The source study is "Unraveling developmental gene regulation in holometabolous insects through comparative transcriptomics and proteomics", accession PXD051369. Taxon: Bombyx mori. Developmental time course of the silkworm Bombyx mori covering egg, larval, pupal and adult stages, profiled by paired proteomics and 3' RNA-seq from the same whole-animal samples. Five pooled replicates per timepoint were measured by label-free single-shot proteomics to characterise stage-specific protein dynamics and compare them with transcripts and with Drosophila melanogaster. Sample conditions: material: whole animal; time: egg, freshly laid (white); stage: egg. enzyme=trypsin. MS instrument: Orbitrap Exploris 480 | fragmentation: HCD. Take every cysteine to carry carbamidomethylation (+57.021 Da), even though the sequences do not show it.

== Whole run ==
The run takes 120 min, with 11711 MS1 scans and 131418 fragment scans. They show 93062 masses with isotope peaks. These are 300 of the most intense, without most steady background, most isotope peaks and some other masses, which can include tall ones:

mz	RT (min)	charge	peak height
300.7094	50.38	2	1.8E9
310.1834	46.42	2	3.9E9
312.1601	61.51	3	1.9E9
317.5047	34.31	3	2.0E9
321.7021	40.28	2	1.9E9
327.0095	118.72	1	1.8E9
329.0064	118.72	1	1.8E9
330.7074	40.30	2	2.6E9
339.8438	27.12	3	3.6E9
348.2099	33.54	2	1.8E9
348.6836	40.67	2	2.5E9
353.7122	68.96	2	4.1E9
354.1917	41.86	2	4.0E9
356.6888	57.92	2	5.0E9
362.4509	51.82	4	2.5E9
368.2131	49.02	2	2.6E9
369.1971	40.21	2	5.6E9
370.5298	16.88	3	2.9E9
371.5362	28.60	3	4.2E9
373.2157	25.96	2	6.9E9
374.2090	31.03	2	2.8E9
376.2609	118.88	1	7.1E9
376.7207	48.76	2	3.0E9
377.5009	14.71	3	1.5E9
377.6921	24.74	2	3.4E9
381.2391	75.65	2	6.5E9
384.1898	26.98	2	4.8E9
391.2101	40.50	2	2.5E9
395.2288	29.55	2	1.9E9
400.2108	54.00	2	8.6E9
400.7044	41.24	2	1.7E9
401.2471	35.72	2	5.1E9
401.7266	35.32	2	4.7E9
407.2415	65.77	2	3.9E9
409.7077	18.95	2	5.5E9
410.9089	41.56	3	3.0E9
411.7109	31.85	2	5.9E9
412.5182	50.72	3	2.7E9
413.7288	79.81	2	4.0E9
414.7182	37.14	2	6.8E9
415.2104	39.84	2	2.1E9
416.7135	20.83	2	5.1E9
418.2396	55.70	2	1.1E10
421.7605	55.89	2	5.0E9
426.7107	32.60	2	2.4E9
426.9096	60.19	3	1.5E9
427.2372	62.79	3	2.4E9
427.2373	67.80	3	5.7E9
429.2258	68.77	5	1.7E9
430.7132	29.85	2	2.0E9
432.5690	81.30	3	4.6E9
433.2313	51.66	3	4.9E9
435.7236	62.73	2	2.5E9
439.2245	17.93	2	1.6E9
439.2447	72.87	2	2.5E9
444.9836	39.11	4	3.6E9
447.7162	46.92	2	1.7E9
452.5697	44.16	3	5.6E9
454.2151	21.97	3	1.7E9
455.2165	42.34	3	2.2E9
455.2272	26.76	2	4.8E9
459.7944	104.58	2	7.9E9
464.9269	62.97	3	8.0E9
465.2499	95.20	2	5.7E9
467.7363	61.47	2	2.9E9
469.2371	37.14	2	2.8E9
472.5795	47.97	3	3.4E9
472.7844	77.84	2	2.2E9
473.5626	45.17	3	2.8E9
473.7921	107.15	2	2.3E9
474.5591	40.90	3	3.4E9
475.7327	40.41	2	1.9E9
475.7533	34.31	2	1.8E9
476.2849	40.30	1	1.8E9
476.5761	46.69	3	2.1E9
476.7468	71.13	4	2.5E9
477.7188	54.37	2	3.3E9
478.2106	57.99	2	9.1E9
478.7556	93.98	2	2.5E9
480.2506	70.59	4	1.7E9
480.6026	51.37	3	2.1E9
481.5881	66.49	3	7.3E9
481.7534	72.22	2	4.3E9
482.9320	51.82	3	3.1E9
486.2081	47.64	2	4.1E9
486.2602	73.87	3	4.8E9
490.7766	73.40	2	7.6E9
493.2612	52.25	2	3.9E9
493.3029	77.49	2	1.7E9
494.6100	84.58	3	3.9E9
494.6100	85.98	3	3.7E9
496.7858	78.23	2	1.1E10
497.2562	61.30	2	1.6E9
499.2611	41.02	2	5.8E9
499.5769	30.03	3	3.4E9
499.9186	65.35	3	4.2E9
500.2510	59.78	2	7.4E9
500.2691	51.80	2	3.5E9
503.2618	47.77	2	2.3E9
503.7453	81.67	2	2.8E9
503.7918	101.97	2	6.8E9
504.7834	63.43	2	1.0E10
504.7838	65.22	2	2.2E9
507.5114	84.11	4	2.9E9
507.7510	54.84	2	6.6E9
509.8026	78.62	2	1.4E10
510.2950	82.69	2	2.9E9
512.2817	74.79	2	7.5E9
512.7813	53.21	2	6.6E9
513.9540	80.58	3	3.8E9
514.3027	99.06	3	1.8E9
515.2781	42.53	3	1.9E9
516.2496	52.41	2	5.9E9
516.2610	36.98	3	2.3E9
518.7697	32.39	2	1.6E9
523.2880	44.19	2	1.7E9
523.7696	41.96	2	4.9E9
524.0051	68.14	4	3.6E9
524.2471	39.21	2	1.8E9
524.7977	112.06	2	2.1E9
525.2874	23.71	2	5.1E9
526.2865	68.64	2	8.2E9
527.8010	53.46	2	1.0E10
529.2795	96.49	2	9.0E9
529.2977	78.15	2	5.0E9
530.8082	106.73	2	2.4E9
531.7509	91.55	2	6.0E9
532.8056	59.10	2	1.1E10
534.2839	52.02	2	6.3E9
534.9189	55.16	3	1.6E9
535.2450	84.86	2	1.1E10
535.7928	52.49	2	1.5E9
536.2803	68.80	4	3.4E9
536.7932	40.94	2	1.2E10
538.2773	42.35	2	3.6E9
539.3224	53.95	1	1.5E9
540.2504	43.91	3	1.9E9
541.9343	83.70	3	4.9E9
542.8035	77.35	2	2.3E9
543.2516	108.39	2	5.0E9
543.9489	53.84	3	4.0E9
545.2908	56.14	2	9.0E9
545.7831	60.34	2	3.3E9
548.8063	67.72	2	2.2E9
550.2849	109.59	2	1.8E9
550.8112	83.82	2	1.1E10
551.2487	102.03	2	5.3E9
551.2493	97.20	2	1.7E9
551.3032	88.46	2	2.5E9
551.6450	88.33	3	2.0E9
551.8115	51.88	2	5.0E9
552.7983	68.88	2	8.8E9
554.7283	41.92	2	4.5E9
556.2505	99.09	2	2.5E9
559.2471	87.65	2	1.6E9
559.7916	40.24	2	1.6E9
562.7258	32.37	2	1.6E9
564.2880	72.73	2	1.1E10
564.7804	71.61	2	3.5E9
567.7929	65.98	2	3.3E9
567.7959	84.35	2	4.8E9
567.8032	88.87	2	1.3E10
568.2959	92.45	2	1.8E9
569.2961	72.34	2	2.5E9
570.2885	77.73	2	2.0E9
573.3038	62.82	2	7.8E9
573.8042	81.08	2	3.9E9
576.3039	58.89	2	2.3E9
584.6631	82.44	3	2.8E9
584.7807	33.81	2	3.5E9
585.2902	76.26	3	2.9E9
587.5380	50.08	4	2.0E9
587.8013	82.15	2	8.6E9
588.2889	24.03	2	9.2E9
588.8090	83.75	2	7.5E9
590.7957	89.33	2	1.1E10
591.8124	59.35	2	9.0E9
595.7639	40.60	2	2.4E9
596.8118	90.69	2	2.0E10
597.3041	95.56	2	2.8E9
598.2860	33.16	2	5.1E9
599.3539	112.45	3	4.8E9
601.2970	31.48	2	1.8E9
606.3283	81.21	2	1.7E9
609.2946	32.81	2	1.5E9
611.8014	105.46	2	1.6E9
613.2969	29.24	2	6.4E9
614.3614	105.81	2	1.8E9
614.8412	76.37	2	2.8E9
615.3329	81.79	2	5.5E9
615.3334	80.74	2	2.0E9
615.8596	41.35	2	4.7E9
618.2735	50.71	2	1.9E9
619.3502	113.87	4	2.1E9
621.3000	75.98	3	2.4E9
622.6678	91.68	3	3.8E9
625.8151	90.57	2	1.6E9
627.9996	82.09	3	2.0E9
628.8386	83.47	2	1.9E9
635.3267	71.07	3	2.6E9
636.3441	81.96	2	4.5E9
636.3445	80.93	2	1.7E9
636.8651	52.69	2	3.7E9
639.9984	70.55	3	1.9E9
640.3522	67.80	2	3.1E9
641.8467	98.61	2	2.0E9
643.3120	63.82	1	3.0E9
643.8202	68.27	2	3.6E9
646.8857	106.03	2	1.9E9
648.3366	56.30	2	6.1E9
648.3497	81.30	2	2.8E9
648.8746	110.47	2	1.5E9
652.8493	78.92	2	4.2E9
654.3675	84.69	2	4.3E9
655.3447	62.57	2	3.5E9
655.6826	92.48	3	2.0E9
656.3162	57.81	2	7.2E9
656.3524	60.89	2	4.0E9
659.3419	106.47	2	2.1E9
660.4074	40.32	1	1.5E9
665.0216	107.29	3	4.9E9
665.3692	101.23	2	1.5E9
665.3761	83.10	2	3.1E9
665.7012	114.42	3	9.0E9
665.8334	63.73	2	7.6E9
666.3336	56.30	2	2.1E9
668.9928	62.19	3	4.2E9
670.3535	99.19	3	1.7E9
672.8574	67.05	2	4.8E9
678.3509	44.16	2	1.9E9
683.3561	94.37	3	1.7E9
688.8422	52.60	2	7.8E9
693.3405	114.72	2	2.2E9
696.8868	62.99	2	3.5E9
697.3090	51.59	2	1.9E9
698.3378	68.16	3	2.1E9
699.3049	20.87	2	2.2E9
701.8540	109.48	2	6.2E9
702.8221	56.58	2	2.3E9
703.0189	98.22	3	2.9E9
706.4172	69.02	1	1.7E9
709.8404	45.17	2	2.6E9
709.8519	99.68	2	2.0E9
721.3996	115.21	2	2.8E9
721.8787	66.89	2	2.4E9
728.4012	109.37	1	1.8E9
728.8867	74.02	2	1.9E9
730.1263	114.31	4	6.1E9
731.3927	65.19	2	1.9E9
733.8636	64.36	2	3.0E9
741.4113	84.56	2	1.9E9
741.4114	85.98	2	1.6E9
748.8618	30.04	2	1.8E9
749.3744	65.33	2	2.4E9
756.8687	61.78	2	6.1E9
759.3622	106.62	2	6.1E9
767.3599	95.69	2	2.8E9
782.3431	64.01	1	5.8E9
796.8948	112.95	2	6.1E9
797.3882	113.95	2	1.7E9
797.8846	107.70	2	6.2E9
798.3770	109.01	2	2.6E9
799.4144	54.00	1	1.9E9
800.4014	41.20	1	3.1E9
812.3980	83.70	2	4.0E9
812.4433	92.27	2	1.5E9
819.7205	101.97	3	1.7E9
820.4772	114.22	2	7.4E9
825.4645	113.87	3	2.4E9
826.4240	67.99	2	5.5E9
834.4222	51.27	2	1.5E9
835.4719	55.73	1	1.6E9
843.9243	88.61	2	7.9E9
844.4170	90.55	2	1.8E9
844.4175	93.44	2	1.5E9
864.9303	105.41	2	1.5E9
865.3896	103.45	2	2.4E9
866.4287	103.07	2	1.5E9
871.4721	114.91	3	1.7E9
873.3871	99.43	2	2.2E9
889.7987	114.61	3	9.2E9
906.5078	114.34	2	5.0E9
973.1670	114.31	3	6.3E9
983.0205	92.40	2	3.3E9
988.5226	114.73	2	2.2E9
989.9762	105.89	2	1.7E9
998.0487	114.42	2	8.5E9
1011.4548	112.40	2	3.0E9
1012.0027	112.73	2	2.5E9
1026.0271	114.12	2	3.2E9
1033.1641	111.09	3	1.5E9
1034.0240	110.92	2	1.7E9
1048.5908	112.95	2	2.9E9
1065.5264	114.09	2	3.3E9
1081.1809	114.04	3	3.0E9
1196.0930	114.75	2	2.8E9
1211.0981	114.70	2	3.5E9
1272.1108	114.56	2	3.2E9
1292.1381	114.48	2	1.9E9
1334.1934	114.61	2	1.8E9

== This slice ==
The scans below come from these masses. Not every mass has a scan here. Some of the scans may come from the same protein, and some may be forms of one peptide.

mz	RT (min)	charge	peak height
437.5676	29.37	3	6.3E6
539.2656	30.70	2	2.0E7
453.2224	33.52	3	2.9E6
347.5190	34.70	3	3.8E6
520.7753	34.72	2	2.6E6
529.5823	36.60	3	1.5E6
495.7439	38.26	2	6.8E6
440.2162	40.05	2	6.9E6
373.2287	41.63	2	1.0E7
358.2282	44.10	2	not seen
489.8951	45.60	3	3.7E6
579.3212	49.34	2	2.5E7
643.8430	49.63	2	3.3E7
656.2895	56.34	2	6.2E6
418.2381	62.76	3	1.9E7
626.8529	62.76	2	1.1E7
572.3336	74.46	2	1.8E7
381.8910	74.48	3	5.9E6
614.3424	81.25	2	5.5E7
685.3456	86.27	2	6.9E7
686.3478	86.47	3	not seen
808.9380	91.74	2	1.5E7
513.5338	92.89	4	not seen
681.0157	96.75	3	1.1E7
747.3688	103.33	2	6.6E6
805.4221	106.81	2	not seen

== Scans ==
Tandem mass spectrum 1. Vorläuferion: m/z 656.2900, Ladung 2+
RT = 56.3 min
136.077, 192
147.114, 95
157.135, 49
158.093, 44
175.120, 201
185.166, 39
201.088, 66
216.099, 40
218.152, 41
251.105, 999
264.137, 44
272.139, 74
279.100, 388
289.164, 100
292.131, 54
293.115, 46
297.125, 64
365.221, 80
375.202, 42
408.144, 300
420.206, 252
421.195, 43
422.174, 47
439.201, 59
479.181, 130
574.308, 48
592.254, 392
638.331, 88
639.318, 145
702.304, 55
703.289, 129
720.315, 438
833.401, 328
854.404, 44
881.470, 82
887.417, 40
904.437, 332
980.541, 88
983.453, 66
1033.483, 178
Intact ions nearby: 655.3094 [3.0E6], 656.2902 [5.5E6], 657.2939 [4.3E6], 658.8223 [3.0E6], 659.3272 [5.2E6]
Explained peaks: 175.12 -> y1, 289.16 -> y2, 420.21 -> y3, 592.25 -> y5, 833.40 -> y7, 904.44 -> y8, 1033.48 -> y9, 279.10 -> b2, 408.14 -> b3, 479.18 -> b4, 158.09 -> y1-NH3, 272.14 -> y2-NH3, 887.42 -> y8-NH3, 251.11 -> a2, 201.09 -> internal EA, 293.12 -> internal YE, 136.08 -> Imm-Y
Interpretation: DYEALQGDMNR (very strong, 99%)

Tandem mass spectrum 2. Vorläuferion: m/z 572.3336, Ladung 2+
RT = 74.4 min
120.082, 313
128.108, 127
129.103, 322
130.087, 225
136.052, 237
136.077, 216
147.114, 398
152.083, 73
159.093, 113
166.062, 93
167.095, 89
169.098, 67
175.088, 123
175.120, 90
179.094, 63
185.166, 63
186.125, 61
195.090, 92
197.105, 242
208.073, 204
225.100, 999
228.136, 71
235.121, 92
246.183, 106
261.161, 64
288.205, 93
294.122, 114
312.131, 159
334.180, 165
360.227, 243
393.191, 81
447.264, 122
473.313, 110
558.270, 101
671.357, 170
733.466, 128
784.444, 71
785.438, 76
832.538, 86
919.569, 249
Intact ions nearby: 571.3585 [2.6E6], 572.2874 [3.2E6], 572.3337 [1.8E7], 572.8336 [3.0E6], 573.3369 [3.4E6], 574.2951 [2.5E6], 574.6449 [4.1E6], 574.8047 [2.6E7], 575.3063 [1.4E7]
Explained peaks: 147.11 -> y1, 246.18 -> y2, 360.23 -> y3, 473.31 -> y4, 733.47 -> y6, 832.54 -> y7, 919.57 -> y8, 225.10 -> b2, 312.13 -> b3, 558.27 -> b5, 671.36 -> b6, 784.44 -> b7, 129.10 -> y1-H2O, 130.09 -> y1-NH3, 294.12 -> b3-H2O, 393.19 -> b4-H2O, 197.11 -> a2, 228.14 -> internal IN, 261.16 -> internal FL, 334.18 -> internal SVF, 447.26 -> internal SVFL, 120.08 -> Imm-F
Interpretation: SHSVFLINVK (very strong, 99%)

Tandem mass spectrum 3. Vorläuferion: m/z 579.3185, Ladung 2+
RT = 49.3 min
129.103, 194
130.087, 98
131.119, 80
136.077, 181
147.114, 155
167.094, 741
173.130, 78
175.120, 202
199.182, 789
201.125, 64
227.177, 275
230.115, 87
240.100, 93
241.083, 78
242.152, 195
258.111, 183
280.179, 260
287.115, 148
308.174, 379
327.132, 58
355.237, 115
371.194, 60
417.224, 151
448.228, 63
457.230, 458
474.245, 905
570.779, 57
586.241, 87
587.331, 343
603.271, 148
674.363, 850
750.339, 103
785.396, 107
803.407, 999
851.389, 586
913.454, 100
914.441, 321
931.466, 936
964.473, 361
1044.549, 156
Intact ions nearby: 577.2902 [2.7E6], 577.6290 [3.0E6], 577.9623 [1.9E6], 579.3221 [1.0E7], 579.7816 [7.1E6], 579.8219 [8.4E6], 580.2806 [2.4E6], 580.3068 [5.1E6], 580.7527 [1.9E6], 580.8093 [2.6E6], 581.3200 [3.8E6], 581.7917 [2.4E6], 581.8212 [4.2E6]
Explained peaks: 175.12 -> y1, 417.22 -> y4, 474.25 -> y5, 587.33 -> y6, 674.36 -> y7, 803.41 -> y8, 931.47 -> y9, 1044.55 -> y10, 227.18 -> b2, 355.24 -> b3, 785.40 -> y8-H2O, 913.45 -> y9-H2O, 914.44 -> y9-NH3, 457.23 -> y9-H2O++, 199.18 -> a2, 173.13 -> internal SL-CO, 201.13 -> internal SL, 230.12 -> internal QE-CO, 240.10 -> internal QE-H2O, 242.15 -> internal LQ, 258.11 -> internal QE, 371.19 -> internal LQE
Interpretation: ILQESLGGNAR (very strong, 99%)

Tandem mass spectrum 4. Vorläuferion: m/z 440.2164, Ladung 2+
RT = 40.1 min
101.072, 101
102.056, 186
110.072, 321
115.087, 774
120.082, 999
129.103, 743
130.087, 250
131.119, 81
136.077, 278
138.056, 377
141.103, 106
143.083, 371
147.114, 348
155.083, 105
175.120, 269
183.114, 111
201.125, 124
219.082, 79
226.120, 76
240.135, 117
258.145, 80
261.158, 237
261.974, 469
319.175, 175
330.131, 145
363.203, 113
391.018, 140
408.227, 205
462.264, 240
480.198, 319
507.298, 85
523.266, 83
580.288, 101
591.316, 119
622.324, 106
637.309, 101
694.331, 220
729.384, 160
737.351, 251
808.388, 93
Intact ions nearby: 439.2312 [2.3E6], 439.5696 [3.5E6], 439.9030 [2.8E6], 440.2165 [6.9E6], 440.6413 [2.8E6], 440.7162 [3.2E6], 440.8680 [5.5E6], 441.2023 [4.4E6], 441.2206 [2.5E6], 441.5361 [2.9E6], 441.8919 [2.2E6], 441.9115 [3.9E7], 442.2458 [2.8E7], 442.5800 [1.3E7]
Explained peaks: 147.11 -> y1, 261.16 -> y2, 408.23 -> y3, 507.30 -> y4, 622.32 -> y5, 737.35 -> y6, 808.39 -> y7, 143.08 -> b2, 129.10 -> y1-H2O, 130.09 -> y1-NH3, 115.09 -> a2, 330.13 -> internal DDV, 120.08 -> Imm-F
Interpretation: AADDVFNK (very strong, 99%)
Likely also present: HGGGGGGFGGGGFGSR (3+, m/z 440.87): 175.12 -> y1, 319.18 -> y3, 480.20 -> b7, 523.27 -> y5, 580.29 -> y6, 637.31 -> y7, 694.33 -> y8

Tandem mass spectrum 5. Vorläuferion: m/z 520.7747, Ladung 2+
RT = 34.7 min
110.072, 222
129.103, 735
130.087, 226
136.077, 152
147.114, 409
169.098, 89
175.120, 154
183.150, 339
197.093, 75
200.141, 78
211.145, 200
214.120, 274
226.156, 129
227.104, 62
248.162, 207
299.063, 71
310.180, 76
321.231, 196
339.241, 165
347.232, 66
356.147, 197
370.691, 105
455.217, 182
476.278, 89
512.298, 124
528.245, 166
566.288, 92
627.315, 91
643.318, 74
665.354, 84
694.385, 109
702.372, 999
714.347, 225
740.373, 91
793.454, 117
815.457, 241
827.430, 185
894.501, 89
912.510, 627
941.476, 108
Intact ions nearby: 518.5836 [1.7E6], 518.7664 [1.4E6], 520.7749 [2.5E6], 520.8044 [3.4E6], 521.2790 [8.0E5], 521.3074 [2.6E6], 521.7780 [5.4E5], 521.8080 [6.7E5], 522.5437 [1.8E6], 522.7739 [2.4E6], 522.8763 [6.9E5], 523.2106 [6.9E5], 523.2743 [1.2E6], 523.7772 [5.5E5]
Explained peaks: 147.11 -> y1, 528.25 -> y4, 627.32 -> y5, 714.35 -> y6, 827.43 -> y7, 941.48 -> y8, 214.12 -> b2, 129.10 -> y1-H2O, 130.09 -> y1-NH3, 197.09 -> b2-NH3, 310.18 -> b3-NH3, 110.07 -> Imm-H
Interpretation: VNLSVHEDK (very strong, 99%)
Likely also present: KPLPEEVTK (2+, m/z 520.81): 226.16 -> b2, 248.16 -> y2, 339.24 -> b3, 347.23 -> y3, 476.28 -> y4, 694.39 -> b6, 702.37 -> y6, 793.45 -> b7, 815.46 -> y7, 894.50 -> b8, 912.51 -> y8

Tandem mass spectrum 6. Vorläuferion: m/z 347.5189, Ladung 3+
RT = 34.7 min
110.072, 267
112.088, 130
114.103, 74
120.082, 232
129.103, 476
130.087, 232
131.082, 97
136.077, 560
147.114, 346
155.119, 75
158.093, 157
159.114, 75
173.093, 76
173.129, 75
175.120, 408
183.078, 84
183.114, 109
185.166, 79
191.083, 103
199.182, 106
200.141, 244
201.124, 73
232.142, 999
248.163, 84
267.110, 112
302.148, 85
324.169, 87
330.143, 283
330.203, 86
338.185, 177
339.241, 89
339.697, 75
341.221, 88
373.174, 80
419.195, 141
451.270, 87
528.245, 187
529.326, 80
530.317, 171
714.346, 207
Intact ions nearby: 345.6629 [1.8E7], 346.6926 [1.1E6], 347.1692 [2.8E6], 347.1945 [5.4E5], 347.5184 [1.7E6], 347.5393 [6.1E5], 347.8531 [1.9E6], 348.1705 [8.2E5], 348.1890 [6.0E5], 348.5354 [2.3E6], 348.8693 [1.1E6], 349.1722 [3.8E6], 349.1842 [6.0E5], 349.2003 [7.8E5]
The same neutral mass as scan 5, in a different charge state and at about the same time. Recurring here: that scan's y1, y4 and y6.
Explained peaks: 147.11 -> y1, 528.25 -> y4, 714.35 -> y6, 129.10 -> y1-H2O, 130.09 -> y1-NH3, 373.17 -> y3-H2O, 110.07 -> Imm-H
Interpretation: VNLSVHEDK (strong, 90%)

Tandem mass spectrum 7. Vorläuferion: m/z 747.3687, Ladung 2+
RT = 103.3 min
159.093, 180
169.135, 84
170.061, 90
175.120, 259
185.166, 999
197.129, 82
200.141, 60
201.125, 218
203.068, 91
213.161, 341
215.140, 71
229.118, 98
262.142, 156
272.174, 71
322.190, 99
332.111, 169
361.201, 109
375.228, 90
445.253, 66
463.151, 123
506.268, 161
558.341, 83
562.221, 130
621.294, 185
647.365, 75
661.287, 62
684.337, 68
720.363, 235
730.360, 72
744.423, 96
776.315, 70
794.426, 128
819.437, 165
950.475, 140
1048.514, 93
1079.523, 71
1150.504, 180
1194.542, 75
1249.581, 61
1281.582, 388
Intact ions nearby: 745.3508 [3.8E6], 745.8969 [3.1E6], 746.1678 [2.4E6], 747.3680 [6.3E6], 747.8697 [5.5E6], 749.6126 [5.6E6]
Explained peaks: 262.14 -> y2, 375.23 -> y3, 506.27 -> y4, 621.29 -> y5, 720.36 -> y6, 819.44 -> y7, 950.48 -> y8, 1079.52 -> y9, 1194.54 -> y10, 1281.58 -> y11, 213.16 -> b2, 185.17 -> a2, 201.13 -> internal ID-CO, 203.07 -> internal SD, 229.12 -> internal ID, 332.11 -> internal SDE, 463.15 -> internal SDEM
Interpretation: LVSDEMVVDMIDK (very strong, 99%)

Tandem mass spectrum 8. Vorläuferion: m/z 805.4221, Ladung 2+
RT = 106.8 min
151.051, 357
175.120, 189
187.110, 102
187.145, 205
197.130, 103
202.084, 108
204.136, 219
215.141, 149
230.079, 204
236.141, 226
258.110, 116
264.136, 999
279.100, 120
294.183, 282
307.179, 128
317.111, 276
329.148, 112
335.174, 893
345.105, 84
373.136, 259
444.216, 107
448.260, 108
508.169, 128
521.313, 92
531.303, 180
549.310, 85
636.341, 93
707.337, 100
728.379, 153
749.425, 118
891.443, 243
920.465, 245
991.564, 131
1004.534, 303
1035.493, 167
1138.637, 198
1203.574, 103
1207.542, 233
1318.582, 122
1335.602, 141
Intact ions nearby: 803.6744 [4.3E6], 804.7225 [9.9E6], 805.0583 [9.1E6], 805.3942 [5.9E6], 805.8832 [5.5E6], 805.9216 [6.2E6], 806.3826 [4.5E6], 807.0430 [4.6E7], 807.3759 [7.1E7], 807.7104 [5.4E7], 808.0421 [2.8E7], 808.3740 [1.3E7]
Explained peaks: 294.18 -> y2, 521.31 -> y4, 636.34 -> y5, 749.43 -> y6, 991.56 -> y8, 1138.64 -> y9, 258.11 -> b3, 373.14 -> b4, 1203.57 -> b11
Interpretation: AADDVFNKIDNIFK (very strong, 99%)

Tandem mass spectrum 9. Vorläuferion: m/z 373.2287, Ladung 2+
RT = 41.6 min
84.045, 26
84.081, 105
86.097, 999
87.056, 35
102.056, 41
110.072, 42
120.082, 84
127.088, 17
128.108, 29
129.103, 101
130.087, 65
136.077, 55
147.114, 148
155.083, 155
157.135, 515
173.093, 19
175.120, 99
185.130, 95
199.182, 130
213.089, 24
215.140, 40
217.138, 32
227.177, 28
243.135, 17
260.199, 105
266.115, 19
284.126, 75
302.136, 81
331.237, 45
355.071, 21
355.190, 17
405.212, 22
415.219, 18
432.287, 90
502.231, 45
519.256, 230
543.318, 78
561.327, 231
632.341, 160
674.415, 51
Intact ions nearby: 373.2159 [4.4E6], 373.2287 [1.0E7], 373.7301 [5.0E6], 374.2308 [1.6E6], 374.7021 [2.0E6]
Explained peaks: 147.11 -> y1, 260.20 -> y2, 331.24 -> y3, 432.29 -> y4, 561.33 -> y5, 674.42 -> y6, 185.13 -> b2, 415.22 -> b4, 129.10 -> y1-H2O, 130.09 -> y1-NH3, 543.32 -> y5-H2O, 157.14 -> a2, 155.08 -> internal TA-H2O, 173.09 -> internal TA, 215.14 -> internal LE-CO, 243.14 -> internal LE, 284.13 -> internal ETA-H2O, 302.14 -> internal ETA, 84.05 -> Imm-E-H2O, 84.08 -> Imm-K-NH3, 86.10 -> Imm-L/I, 102.06 -> Imm-E
Interpretation: ALETALK (strong, 95%)

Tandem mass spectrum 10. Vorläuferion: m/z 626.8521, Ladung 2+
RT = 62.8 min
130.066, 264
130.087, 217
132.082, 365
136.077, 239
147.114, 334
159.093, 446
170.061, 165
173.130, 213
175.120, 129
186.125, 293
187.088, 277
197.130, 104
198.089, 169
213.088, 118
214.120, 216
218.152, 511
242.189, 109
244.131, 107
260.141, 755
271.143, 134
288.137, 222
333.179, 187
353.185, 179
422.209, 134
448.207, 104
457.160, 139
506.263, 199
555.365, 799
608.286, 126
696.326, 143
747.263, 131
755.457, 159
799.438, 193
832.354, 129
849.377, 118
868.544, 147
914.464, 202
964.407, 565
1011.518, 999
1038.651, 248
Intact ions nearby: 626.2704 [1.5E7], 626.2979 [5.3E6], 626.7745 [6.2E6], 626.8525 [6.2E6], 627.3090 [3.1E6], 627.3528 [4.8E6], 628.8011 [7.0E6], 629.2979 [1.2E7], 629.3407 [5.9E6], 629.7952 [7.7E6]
Explained peaks: 175.12 -> y1, 555.37 -> y5, 799.44 -> y7, 914.46 -> y8, 1011.52 -> y9, 506.26 -> y9++, 242.19 -> b2, 457.16 -> internal PDED
Interpretation: LKPDEDPLGIR (very strong, 99%)
Likely also present: NVGLIQLNRPK (2+, m/z 626.38): 147.11 -> y1, 214.12 -> b2, 271.14 -> b3, 755.46 -> y6, 868.54 -> y7, 1038.65 -> y9

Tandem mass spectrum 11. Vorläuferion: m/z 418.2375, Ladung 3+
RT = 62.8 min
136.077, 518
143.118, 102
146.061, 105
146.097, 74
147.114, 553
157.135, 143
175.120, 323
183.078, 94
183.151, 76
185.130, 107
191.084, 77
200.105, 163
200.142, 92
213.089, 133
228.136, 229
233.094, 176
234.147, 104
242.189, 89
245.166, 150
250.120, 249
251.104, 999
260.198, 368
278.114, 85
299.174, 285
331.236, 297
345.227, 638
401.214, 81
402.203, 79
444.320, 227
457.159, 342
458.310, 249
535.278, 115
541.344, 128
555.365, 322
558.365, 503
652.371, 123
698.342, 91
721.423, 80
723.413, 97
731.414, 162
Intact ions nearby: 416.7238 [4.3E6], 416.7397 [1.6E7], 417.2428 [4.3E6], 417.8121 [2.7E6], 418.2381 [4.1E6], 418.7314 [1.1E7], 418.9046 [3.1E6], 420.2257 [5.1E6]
The same neutral mass as scan 10, in a different charge state and at about the same time. The peaks in common include that scan's b2, y1 and y5.
Explained peaks: 175.12 -> y1, 345.23 -> y3, 458.31 -> y4, 555.37 -> y5, 242.19 -> b2, 698.34 -> b6, 457.16 -> internal PDED
Interpretation: LKPDEDPLGIR (very strong, 99%)

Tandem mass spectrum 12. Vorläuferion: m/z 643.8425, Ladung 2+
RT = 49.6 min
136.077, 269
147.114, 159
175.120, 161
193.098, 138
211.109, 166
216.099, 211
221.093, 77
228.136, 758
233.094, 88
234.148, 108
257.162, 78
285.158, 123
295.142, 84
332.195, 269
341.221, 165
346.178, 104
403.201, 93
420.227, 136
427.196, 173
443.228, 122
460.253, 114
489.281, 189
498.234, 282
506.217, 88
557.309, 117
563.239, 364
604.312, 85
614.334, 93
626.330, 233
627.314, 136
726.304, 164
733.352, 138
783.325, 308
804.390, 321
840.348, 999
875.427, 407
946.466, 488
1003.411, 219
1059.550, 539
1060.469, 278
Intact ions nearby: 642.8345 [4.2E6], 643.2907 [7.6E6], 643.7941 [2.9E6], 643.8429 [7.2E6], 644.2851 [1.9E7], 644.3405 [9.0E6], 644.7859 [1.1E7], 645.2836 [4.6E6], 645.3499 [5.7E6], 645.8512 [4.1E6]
Explained peaks: 175.12 -> y1, 489.28 -> y4, 604.31 -> y5, 733.35 -> y6, 804.39 -> y7, 875.43 -> y8, 946.47 -> y9, 1059.55 -> y10, 228.14 -> b2, 341.22 -> b3, 257.16 -> y2-NH3, 211.11 -> b2-NH3
Interpretation: VQLAAAEDSQVR (very strong, 99%)

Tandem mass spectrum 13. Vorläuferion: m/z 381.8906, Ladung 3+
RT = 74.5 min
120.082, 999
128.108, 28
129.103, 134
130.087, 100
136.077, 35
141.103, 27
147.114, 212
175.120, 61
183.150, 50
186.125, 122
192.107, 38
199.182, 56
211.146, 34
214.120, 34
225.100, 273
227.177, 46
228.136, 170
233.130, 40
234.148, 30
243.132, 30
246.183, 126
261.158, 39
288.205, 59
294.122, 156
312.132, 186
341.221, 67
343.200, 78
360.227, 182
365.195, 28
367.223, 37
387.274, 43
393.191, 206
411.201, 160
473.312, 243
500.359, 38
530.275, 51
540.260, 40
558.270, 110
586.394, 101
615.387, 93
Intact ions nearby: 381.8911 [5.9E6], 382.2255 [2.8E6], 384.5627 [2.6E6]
The same neutral mass as scan 2, in a different charge state and at about the same time. Shared peaks include that scan's b2, b3, b5, y1, y2, y3 and y4.
Explained peaks: 147.11 -> y1, 246.18 -> y2, 360.23 -> y3, 473.31 -> y4, 586.39 -> y5, 225.10 -> b2, 312.13 -> b3, 411.20 -> b4, 558.27 -> b5, 129.10 -> y1-H2O, 130.09 -> y1-NH3, 343.20 -> y3-NH3, 294.12 -> b3-H2O, 393.19 -> b4-H2O, 540.26 -> b5-H2O, 530.28 -> a5, 186.13 -> internal NV-CO, 199.18 -> internal LI-CO, 214.12 -> internal NV, 227.18 -> internal LI, 228.14 -> internal IN, 341.22 -> internal LIN, 120.08 -> Imm-F
Interpretation: SHSVFLINVK (very strong, 99%)

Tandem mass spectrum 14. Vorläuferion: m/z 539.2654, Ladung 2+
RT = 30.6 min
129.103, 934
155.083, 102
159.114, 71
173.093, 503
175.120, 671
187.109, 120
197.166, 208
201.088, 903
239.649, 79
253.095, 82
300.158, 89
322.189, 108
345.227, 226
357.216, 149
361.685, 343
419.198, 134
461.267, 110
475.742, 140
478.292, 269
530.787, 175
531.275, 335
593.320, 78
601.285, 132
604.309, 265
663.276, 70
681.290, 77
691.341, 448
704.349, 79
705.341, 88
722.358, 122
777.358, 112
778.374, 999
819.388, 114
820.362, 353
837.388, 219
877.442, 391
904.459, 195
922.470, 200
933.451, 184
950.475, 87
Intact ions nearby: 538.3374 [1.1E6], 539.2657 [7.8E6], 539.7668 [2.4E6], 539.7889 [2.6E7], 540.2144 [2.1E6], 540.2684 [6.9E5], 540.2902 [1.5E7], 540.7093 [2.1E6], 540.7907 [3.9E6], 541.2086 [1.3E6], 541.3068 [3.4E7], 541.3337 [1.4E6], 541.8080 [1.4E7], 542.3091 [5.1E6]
Explained peaks: 175.12 -> y1, 345.23 -> y3, 604.31 -> y6, 691.34 -> y7, 778.37 -> y8, 877.44 -> y9, 201.09 -> b2, 300.16 -> b3, 173.09 -> a2, 159.11 -> internal VS-CO, 187.11 -> internal VS
Interpretation: AEVSSGSDLGR (very strong, 99%)
Likely also present: KIDEDFRR (2+, m/z 539.79): 357.22 -> b3, 478.29 -> y3, 593.32 -> y4, 601.29 -> b5, 722.36 -> y5, 837.39 -> y6, 904.46 -> b7, 950.48 -> y7

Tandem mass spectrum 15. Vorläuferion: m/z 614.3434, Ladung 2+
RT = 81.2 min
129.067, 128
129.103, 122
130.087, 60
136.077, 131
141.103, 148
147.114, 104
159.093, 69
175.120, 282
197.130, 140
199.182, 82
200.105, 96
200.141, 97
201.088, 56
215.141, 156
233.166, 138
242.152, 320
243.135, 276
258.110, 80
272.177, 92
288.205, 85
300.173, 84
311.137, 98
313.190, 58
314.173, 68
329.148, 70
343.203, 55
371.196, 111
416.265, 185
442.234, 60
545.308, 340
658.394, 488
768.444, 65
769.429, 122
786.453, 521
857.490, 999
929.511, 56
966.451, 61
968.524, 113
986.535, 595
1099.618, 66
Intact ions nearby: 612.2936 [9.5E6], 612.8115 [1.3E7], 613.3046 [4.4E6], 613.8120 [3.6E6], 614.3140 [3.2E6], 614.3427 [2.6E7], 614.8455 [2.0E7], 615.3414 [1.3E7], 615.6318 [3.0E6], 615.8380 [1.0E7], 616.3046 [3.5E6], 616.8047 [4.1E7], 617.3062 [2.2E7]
Explained peaks: 175.12 -> y1, 288.21 -> y2, 416.27 -> y3, 545.31 -> y4, 658.39 -> y5, 786.45 -> y6, 857.49 -> y7, 986.54 -> y8, 1099.62 -> y9, 129.07 -> b2, 242.15 -> b3, 371.20 -> b4, 442.23 -> b5, 768.44 -> y6-H2O, 769.43 -> y6-NH3, 968.52 -> y8-H2O, 343.20 -> a4, 200.11 -> internal AQ, 201.09 -> internal EA, 215.14 -> internal LE-CO, 243.14 -> internal LE, 258.11 -> internal EQ, 311.14 -> internal EAQ-H2O, 313.19 -> internal AQL, 314.17 -> internal ALE, 329.15 -> internal EAQ
Interpretation: GALEAQLEQLR (very strong, 99%)

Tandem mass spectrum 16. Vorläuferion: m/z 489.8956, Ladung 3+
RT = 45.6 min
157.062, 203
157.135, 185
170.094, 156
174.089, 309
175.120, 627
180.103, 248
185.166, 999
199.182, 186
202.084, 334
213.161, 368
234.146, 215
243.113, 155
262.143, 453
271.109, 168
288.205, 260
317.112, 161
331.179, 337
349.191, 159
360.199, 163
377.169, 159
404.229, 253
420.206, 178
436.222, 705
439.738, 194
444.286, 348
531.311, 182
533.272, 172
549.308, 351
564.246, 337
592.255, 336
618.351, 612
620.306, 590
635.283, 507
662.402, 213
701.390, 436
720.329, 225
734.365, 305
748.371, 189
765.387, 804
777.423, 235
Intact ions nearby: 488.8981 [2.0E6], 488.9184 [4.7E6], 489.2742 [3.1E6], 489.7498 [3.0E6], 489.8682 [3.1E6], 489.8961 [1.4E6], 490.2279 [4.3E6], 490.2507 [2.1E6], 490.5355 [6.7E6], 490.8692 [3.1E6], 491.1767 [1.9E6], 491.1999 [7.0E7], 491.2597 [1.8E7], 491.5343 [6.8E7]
Compared with scan 1, the neutral mass is about 156.10 Da heavier. The peaks in common include that scan's y1, y3 and y5. Shifted by that mass: that scan's b3 to 564.25 (b4 here), b4 to 635.28 (b5 here).
Explained peaks: 175.12 -> y1, 420.21 -> y3, 592.26 -> y5, 564.25 -> b4, 635.28 -> b5, 748.37 -> b6
Interpretation: RDYEALQGDMNR (very strong, 99%)

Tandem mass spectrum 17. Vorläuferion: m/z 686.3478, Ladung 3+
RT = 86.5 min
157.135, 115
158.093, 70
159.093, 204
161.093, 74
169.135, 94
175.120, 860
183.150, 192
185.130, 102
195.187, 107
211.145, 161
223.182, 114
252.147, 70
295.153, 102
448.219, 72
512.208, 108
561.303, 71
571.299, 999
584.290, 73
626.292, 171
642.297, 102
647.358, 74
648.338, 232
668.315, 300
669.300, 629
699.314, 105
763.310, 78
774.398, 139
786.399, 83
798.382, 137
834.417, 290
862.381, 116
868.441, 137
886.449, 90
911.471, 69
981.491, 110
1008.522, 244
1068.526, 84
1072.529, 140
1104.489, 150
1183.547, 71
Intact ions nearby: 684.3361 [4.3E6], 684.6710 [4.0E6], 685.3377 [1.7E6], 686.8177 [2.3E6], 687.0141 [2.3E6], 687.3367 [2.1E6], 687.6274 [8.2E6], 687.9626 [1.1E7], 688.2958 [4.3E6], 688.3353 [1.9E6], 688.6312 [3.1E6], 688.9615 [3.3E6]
Explained peaks: 175.12 -> y1, 763.31 -> y5, 862.38 -> y6, 1072.53 -> y8, 185.13 -> b2, 886.45 -> b8, 868.44 -> b15++, 158.09 -> y1-NH3, 584.29 -> y4-CH4SO, 699.31 -> y5-CH4SO, 798.38 -> y6-CH4SO, 911.47 -> y7-CH4SO, 1008.52 -> y8-CH4SO, 157.14 -> a2
Interpretation: LATYHAQTVPLVDYYM[Oxidation]R (strong, 90%)
Likely also present: TSDSFWSLSEGR (2+, m/z 686.32): 448.22 -> y4, 561.30 -> y5, 648.34 -> y6, 834.42 -> y7, 981.49 -> y8, 1183.55 -> y10

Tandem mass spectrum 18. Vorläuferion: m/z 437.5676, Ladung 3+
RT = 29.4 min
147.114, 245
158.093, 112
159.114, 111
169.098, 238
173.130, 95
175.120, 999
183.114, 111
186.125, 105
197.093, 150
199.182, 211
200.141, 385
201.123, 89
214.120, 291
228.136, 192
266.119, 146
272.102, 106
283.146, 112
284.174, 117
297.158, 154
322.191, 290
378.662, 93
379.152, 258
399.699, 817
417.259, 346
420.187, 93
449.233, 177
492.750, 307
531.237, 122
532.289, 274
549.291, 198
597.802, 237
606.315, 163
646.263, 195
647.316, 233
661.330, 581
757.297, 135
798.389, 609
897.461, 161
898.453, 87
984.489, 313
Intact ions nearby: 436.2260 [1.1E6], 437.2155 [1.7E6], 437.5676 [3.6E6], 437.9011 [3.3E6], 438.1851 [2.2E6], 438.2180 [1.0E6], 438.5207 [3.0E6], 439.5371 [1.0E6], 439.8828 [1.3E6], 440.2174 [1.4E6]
Relative to scan 6, this peptide measures about 270.15 Da heavier. Moved by the same mass: that scan's y1 to 417.26 (y3 here), y4 to 798.39 (y6 here), y6 to 984.49 (y8 here).
Explained peaks: 175.12 -> y1, 417.26 -> y3, 532.29 -> y4, 661.33 -> y5, 798.39 -> y6, 399.70 -> y6++, 897.46 -> y7, 449.23 -> y7++, 984.49 -> y8, 492.75 -> y8++, 549.29 -> y9++, 606.32 -> y10++, 214.12 -> b2, 158.09 -> y1-NH3, 597.80 -> y10-NH3++, 197.09 -> b2-NH3, 186.13 -> a2, 173.13 -> internal LS-CO, 183.11 -> internal LS-H2O, 200.14 -> internal NL-CO, 201.12 -> internal LS, 228.14 -> internal NL
Interpretation: VNLSVHEDKNR (very strong, 99%)

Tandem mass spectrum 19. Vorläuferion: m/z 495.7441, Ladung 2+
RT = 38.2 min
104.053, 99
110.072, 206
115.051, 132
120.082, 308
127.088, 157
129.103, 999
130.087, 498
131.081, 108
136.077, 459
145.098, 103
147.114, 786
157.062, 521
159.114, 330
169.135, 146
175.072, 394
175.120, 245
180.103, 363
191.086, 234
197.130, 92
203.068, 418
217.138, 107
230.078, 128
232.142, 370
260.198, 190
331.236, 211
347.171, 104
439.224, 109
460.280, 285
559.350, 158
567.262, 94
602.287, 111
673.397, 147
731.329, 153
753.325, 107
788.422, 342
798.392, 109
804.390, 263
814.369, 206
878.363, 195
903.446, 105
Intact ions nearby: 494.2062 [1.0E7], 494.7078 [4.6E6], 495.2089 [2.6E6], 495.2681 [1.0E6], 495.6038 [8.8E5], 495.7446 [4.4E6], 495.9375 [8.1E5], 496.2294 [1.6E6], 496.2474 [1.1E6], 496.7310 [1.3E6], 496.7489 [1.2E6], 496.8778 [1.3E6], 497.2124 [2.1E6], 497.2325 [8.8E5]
Explained peaks: 147.11 -> y1, 260.20 -> y2, 331.24 -> y3, 460.28 -> y4, 559.35 -> y5, 673.40 -> y6, 788.42 -> y7, 903.45 -> y8, 203.07 -> b2, 129.10 -> y1-H2O, 130.09 -> y1-NH3, 175.07 -> a2
Interpretation: SDDNVEALK (very strong, 99%)
Likely also present: IM[Oxidation]EYYEK (2+, m/z 496.23): 439.22 -> y3, 602.29 -> y4, 731.33 -> y5, 878.36 -> y6

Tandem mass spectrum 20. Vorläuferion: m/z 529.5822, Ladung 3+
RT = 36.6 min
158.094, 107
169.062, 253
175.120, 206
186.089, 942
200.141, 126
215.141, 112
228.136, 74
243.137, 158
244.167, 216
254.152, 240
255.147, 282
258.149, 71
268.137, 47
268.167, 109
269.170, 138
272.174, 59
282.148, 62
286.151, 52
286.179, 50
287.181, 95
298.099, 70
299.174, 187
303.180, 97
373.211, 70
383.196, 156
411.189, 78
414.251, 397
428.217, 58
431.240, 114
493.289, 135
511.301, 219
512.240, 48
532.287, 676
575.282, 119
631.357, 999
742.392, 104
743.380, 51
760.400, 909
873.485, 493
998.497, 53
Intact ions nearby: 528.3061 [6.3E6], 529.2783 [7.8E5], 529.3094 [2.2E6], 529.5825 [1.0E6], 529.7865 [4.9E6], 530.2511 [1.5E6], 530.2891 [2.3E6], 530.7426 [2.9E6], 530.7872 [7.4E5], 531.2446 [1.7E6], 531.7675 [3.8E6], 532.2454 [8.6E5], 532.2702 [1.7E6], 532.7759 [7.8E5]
Explained peaks: 575.28 -> y5, 298.10 -> b2, 258.15 -> y2-NH3, 428.22 -> y8-H2O++
Interpretation: CHSLESANIDANQK (weak, 60%)

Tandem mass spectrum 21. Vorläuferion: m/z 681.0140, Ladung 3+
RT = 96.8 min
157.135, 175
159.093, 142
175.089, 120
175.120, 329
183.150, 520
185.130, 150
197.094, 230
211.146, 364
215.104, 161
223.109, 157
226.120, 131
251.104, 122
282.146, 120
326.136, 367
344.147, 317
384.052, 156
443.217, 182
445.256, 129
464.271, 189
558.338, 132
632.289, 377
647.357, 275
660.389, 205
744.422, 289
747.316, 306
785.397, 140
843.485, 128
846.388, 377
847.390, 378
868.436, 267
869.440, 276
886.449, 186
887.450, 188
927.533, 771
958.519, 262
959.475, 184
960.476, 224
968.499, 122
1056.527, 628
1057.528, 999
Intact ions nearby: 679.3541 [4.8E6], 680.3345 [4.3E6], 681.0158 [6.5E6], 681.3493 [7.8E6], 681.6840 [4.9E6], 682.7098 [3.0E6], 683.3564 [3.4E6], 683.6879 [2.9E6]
Against scan 17, this peptide measures about 16.00 Da lighter. Recurring here: scan 17's b2, b8, b15++ and y1. Moved by the same mass: that scan's y5 to 747.32, y6 to 846.39, y8 to 1056.53.
Explained peaks: 175.12 -> y1, 632.29 -> y4, 747.32 -> y5, 846.39 -> y6, 959.48 -> y7, 1056.53 -> y8, 185.13 -> b2, 785.40 -> b7, 886.45 -> b8, 868.44 -> b15++, 869.44 -> y14-H2O++, 968.50 -> b9-NH3, 157.14 -> a2, 847.39 -> y6 M+1, 887.45 -> b8 M+1, 960.48 -> y7 M+1
Interpretation: LATYHAQTVPLVDYYMR (very strong, 99%)

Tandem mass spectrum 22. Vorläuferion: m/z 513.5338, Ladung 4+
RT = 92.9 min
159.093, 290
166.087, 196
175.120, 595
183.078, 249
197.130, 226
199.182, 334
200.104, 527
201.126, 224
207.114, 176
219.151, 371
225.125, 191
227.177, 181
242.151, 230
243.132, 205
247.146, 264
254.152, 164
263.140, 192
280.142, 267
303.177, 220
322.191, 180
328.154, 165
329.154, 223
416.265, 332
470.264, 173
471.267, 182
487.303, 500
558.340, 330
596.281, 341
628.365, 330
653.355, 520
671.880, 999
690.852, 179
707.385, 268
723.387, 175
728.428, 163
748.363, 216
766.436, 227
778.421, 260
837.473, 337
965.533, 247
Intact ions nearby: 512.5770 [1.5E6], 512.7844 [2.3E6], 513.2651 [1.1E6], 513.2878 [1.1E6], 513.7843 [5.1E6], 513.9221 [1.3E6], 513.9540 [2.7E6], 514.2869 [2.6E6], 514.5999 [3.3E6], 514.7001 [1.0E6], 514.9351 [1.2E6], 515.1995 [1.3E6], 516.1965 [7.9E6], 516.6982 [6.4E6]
Explained peaks: 175.12 -> y1, 303.18 -> y2, 416.27 -> y3, 487.30 -> y4, 558.34 -> y5, 628.37 -> y11++, 671.88 -> y12++, 728.43 -> y13++, 280.14 -> b3, 596.28 -> b6, 690.85 -> b13++
Interpretation: AAHSTQLSALRDELAALQR (very strong, 99%)
Likely also present: AQVYIQAIGNLGHR (3+, m/z 513.95): 200.10 -> b2, 653.36 -> y6, 766.44 -> y7, 837.47 -> y8, 965.53 -> y9

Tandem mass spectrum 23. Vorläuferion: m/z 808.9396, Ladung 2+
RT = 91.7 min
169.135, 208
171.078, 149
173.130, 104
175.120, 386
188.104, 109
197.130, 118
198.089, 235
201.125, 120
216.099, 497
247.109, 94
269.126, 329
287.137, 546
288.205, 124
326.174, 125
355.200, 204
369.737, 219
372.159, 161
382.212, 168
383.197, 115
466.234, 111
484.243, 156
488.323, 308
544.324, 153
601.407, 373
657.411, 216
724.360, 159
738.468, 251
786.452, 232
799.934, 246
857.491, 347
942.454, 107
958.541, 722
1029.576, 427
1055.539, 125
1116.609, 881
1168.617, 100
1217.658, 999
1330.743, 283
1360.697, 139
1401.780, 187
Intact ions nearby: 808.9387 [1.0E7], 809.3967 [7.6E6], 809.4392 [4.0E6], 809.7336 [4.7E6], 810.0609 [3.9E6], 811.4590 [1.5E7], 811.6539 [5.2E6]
Explained peaks: 175.12 -> y1, 288.21 -> y2, 544.32 -> y4, 657.41 -> y5, 786.45 -> y6, 857.49 -> y7, 958.54 -> y8, 1029.58 -> y9, 1116.61 -> y10, 1217.66 -> y11, 1330.74 -> y12, 1401.78 -> y13, 216.10 -> b2, 287.14 -> b3, 198.09 -> b2-H2O, 269.13 -> b3-H2O, 382.21 -> b4-H2O, 383.20 -> b4-NH3, 484.24 -> b5-NH3, 942.45 -> b10-H2O, 1055.54 -> b11-H2O, 188.10 -> a2, 799.93 -> precursor-H2O++
Interpretation: QSALTSATAELQQLR (very strong, 99%)

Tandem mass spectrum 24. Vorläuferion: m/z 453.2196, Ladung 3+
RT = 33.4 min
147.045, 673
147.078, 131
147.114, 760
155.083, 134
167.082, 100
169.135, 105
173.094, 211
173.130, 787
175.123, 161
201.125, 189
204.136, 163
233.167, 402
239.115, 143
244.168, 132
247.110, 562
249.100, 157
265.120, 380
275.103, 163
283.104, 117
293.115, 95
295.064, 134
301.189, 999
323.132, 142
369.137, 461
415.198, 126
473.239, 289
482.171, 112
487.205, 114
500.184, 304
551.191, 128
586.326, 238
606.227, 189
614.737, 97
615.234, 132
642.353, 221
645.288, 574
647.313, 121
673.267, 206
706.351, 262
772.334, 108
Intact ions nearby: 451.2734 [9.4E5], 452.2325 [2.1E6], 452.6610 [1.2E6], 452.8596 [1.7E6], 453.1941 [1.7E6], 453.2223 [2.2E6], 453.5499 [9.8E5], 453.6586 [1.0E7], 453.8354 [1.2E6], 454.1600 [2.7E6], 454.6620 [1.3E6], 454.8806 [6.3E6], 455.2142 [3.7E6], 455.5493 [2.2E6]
Explained peaks: 147.11 -> y1, 204.14 -> y2, 301.19 -> y3, 473.24 -> y5, 586.33 -> y6, 239.12 -> b2, 487.21 -> b4, 673.27 -> b6, 772.33 -> b7
Interpretation: THTM[Oxidation]EGVIGDPGK (very strong, 99%)

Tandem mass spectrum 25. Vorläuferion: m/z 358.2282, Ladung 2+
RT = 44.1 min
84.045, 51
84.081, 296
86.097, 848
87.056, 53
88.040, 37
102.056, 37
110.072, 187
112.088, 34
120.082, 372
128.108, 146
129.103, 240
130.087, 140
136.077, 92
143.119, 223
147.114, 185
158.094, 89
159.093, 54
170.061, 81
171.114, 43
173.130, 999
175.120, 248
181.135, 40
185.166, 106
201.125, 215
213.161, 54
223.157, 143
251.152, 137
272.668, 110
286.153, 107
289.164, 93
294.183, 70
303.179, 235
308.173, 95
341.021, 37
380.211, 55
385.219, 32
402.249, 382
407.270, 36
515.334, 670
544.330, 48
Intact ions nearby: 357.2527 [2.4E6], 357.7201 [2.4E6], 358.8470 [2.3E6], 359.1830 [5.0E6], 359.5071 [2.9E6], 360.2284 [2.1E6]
Explained peaks: 175.12 -> y1, 303.18 -> y3, 402.25 -> y4, 515.33 -> y5, 201.13 -> b2, 158.09 -> y1-NH3, 286.15 -> y3-NH3, 385.22 -> y4-NH3, 173.13 -> a2, 185.17 -> internal IV-CO, 213.16 -> internal IV, 86.10 -> Imm-L/I, 112.09 -> Imm-R-NH3
Interpretation: SIIVGAR (moderate, 80%)

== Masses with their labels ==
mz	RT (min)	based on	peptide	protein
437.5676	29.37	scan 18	VNLSVHEDKNR	Kinesin-like protein (A1E129)
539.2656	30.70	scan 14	AEVSSGSDLGR	Adenylate kinase (D2Y062)
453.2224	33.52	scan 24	THTM[Oxidation]EGVIGDPGK	Kinesin-like protein (A1E129)
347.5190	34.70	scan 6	VNLSVHEDK	Kinesin-like protein (A1E129)
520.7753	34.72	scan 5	VNLSVHEDK	Kinesin-like protein (A1E129)
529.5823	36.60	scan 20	CHSLESANIDANQK (uncertain)	Kinesin-like protein (A1E129), if the peptide is right
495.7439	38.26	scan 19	SDDNVEALK	Adenylate kinase (D2Y062)
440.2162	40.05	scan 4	AADDVFNK	Adenylate kinase (D2Y062)
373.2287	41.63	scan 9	ALETALK	Kinesin-like protein (A1E129)
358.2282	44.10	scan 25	SIIVGAR (uncertain)	Kinesin-like protein (A1E129), if the peptide is right
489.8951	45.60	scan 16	RDYEALQGDMNR	Kinesin-like protein (A1E129)
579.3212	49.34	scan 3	ILQESLGGNAR	Kinesin-like protein (A1E129)
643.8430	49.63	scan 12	VQLAAAEDSQVR	Kinesin-like protein (A1E129)
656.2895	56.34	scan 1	DYEALQGDMNR	Kinesin-like protein (A1E129)
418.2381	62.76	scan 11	LKPDEDPLGIR	Adenylate kinase (D2Y062)
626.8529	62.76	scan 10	LKPDEDPLGIR	Adenylate kinase (D2Y062)
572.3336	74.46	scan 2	SHSVFLINVK	Kinesin-like protein (A1E129)
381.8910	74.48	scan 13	SHSVFLINVK	Kinesin-like protein (A1E129)
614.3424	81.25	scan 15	GALEAQLEQLR	Kinesin-like protein (A1E129)
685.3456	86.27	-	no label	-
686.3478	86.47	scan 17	LATYHAQTVPLVDYYM[Oxidation]R	Adenylate kinase (D2Y062)
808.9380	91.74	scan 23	QSALTSATAELQQLR	Kinesin-like protein (A1E129)
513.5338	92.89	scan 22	AAHSTQLSALRDELAALQR	Kinesin-like protein (A1E129)
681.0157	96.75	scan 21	LATYHAQTVPLVDYYMR	Adenylate kinase (D2Y062)
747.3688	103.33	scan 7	LVSDEMVVDMIDK	Adenylate kinase (D2Y062)
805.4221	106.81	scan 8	AADDVFNKIDNIFK	Adenylate kinase (D2Y062)

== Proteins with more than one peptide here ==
- Scans 1, 2, 3, 5, 6, 9, 12, 13, 15, 16, 18, 22, 23 and 24: 12 peptides of Kinesin-like protein (100144600, A1E129). These scans cover residues 99-111, 158-168, 211-220, 293-303, 469-480, 531-545, 687-728 and 878-884 of its 964 residues. Scans 20 and 25 may belong here too.
- Scans 4, 7, 8, 10, 11, 14, 17, 19 and 21: 7 peptides of Adenylate kinase (100329147, D2Y062). These scans cover residues 10-20, 55-65, 76-88, 179-187, 190-206 and 218-231 of its 242 residues.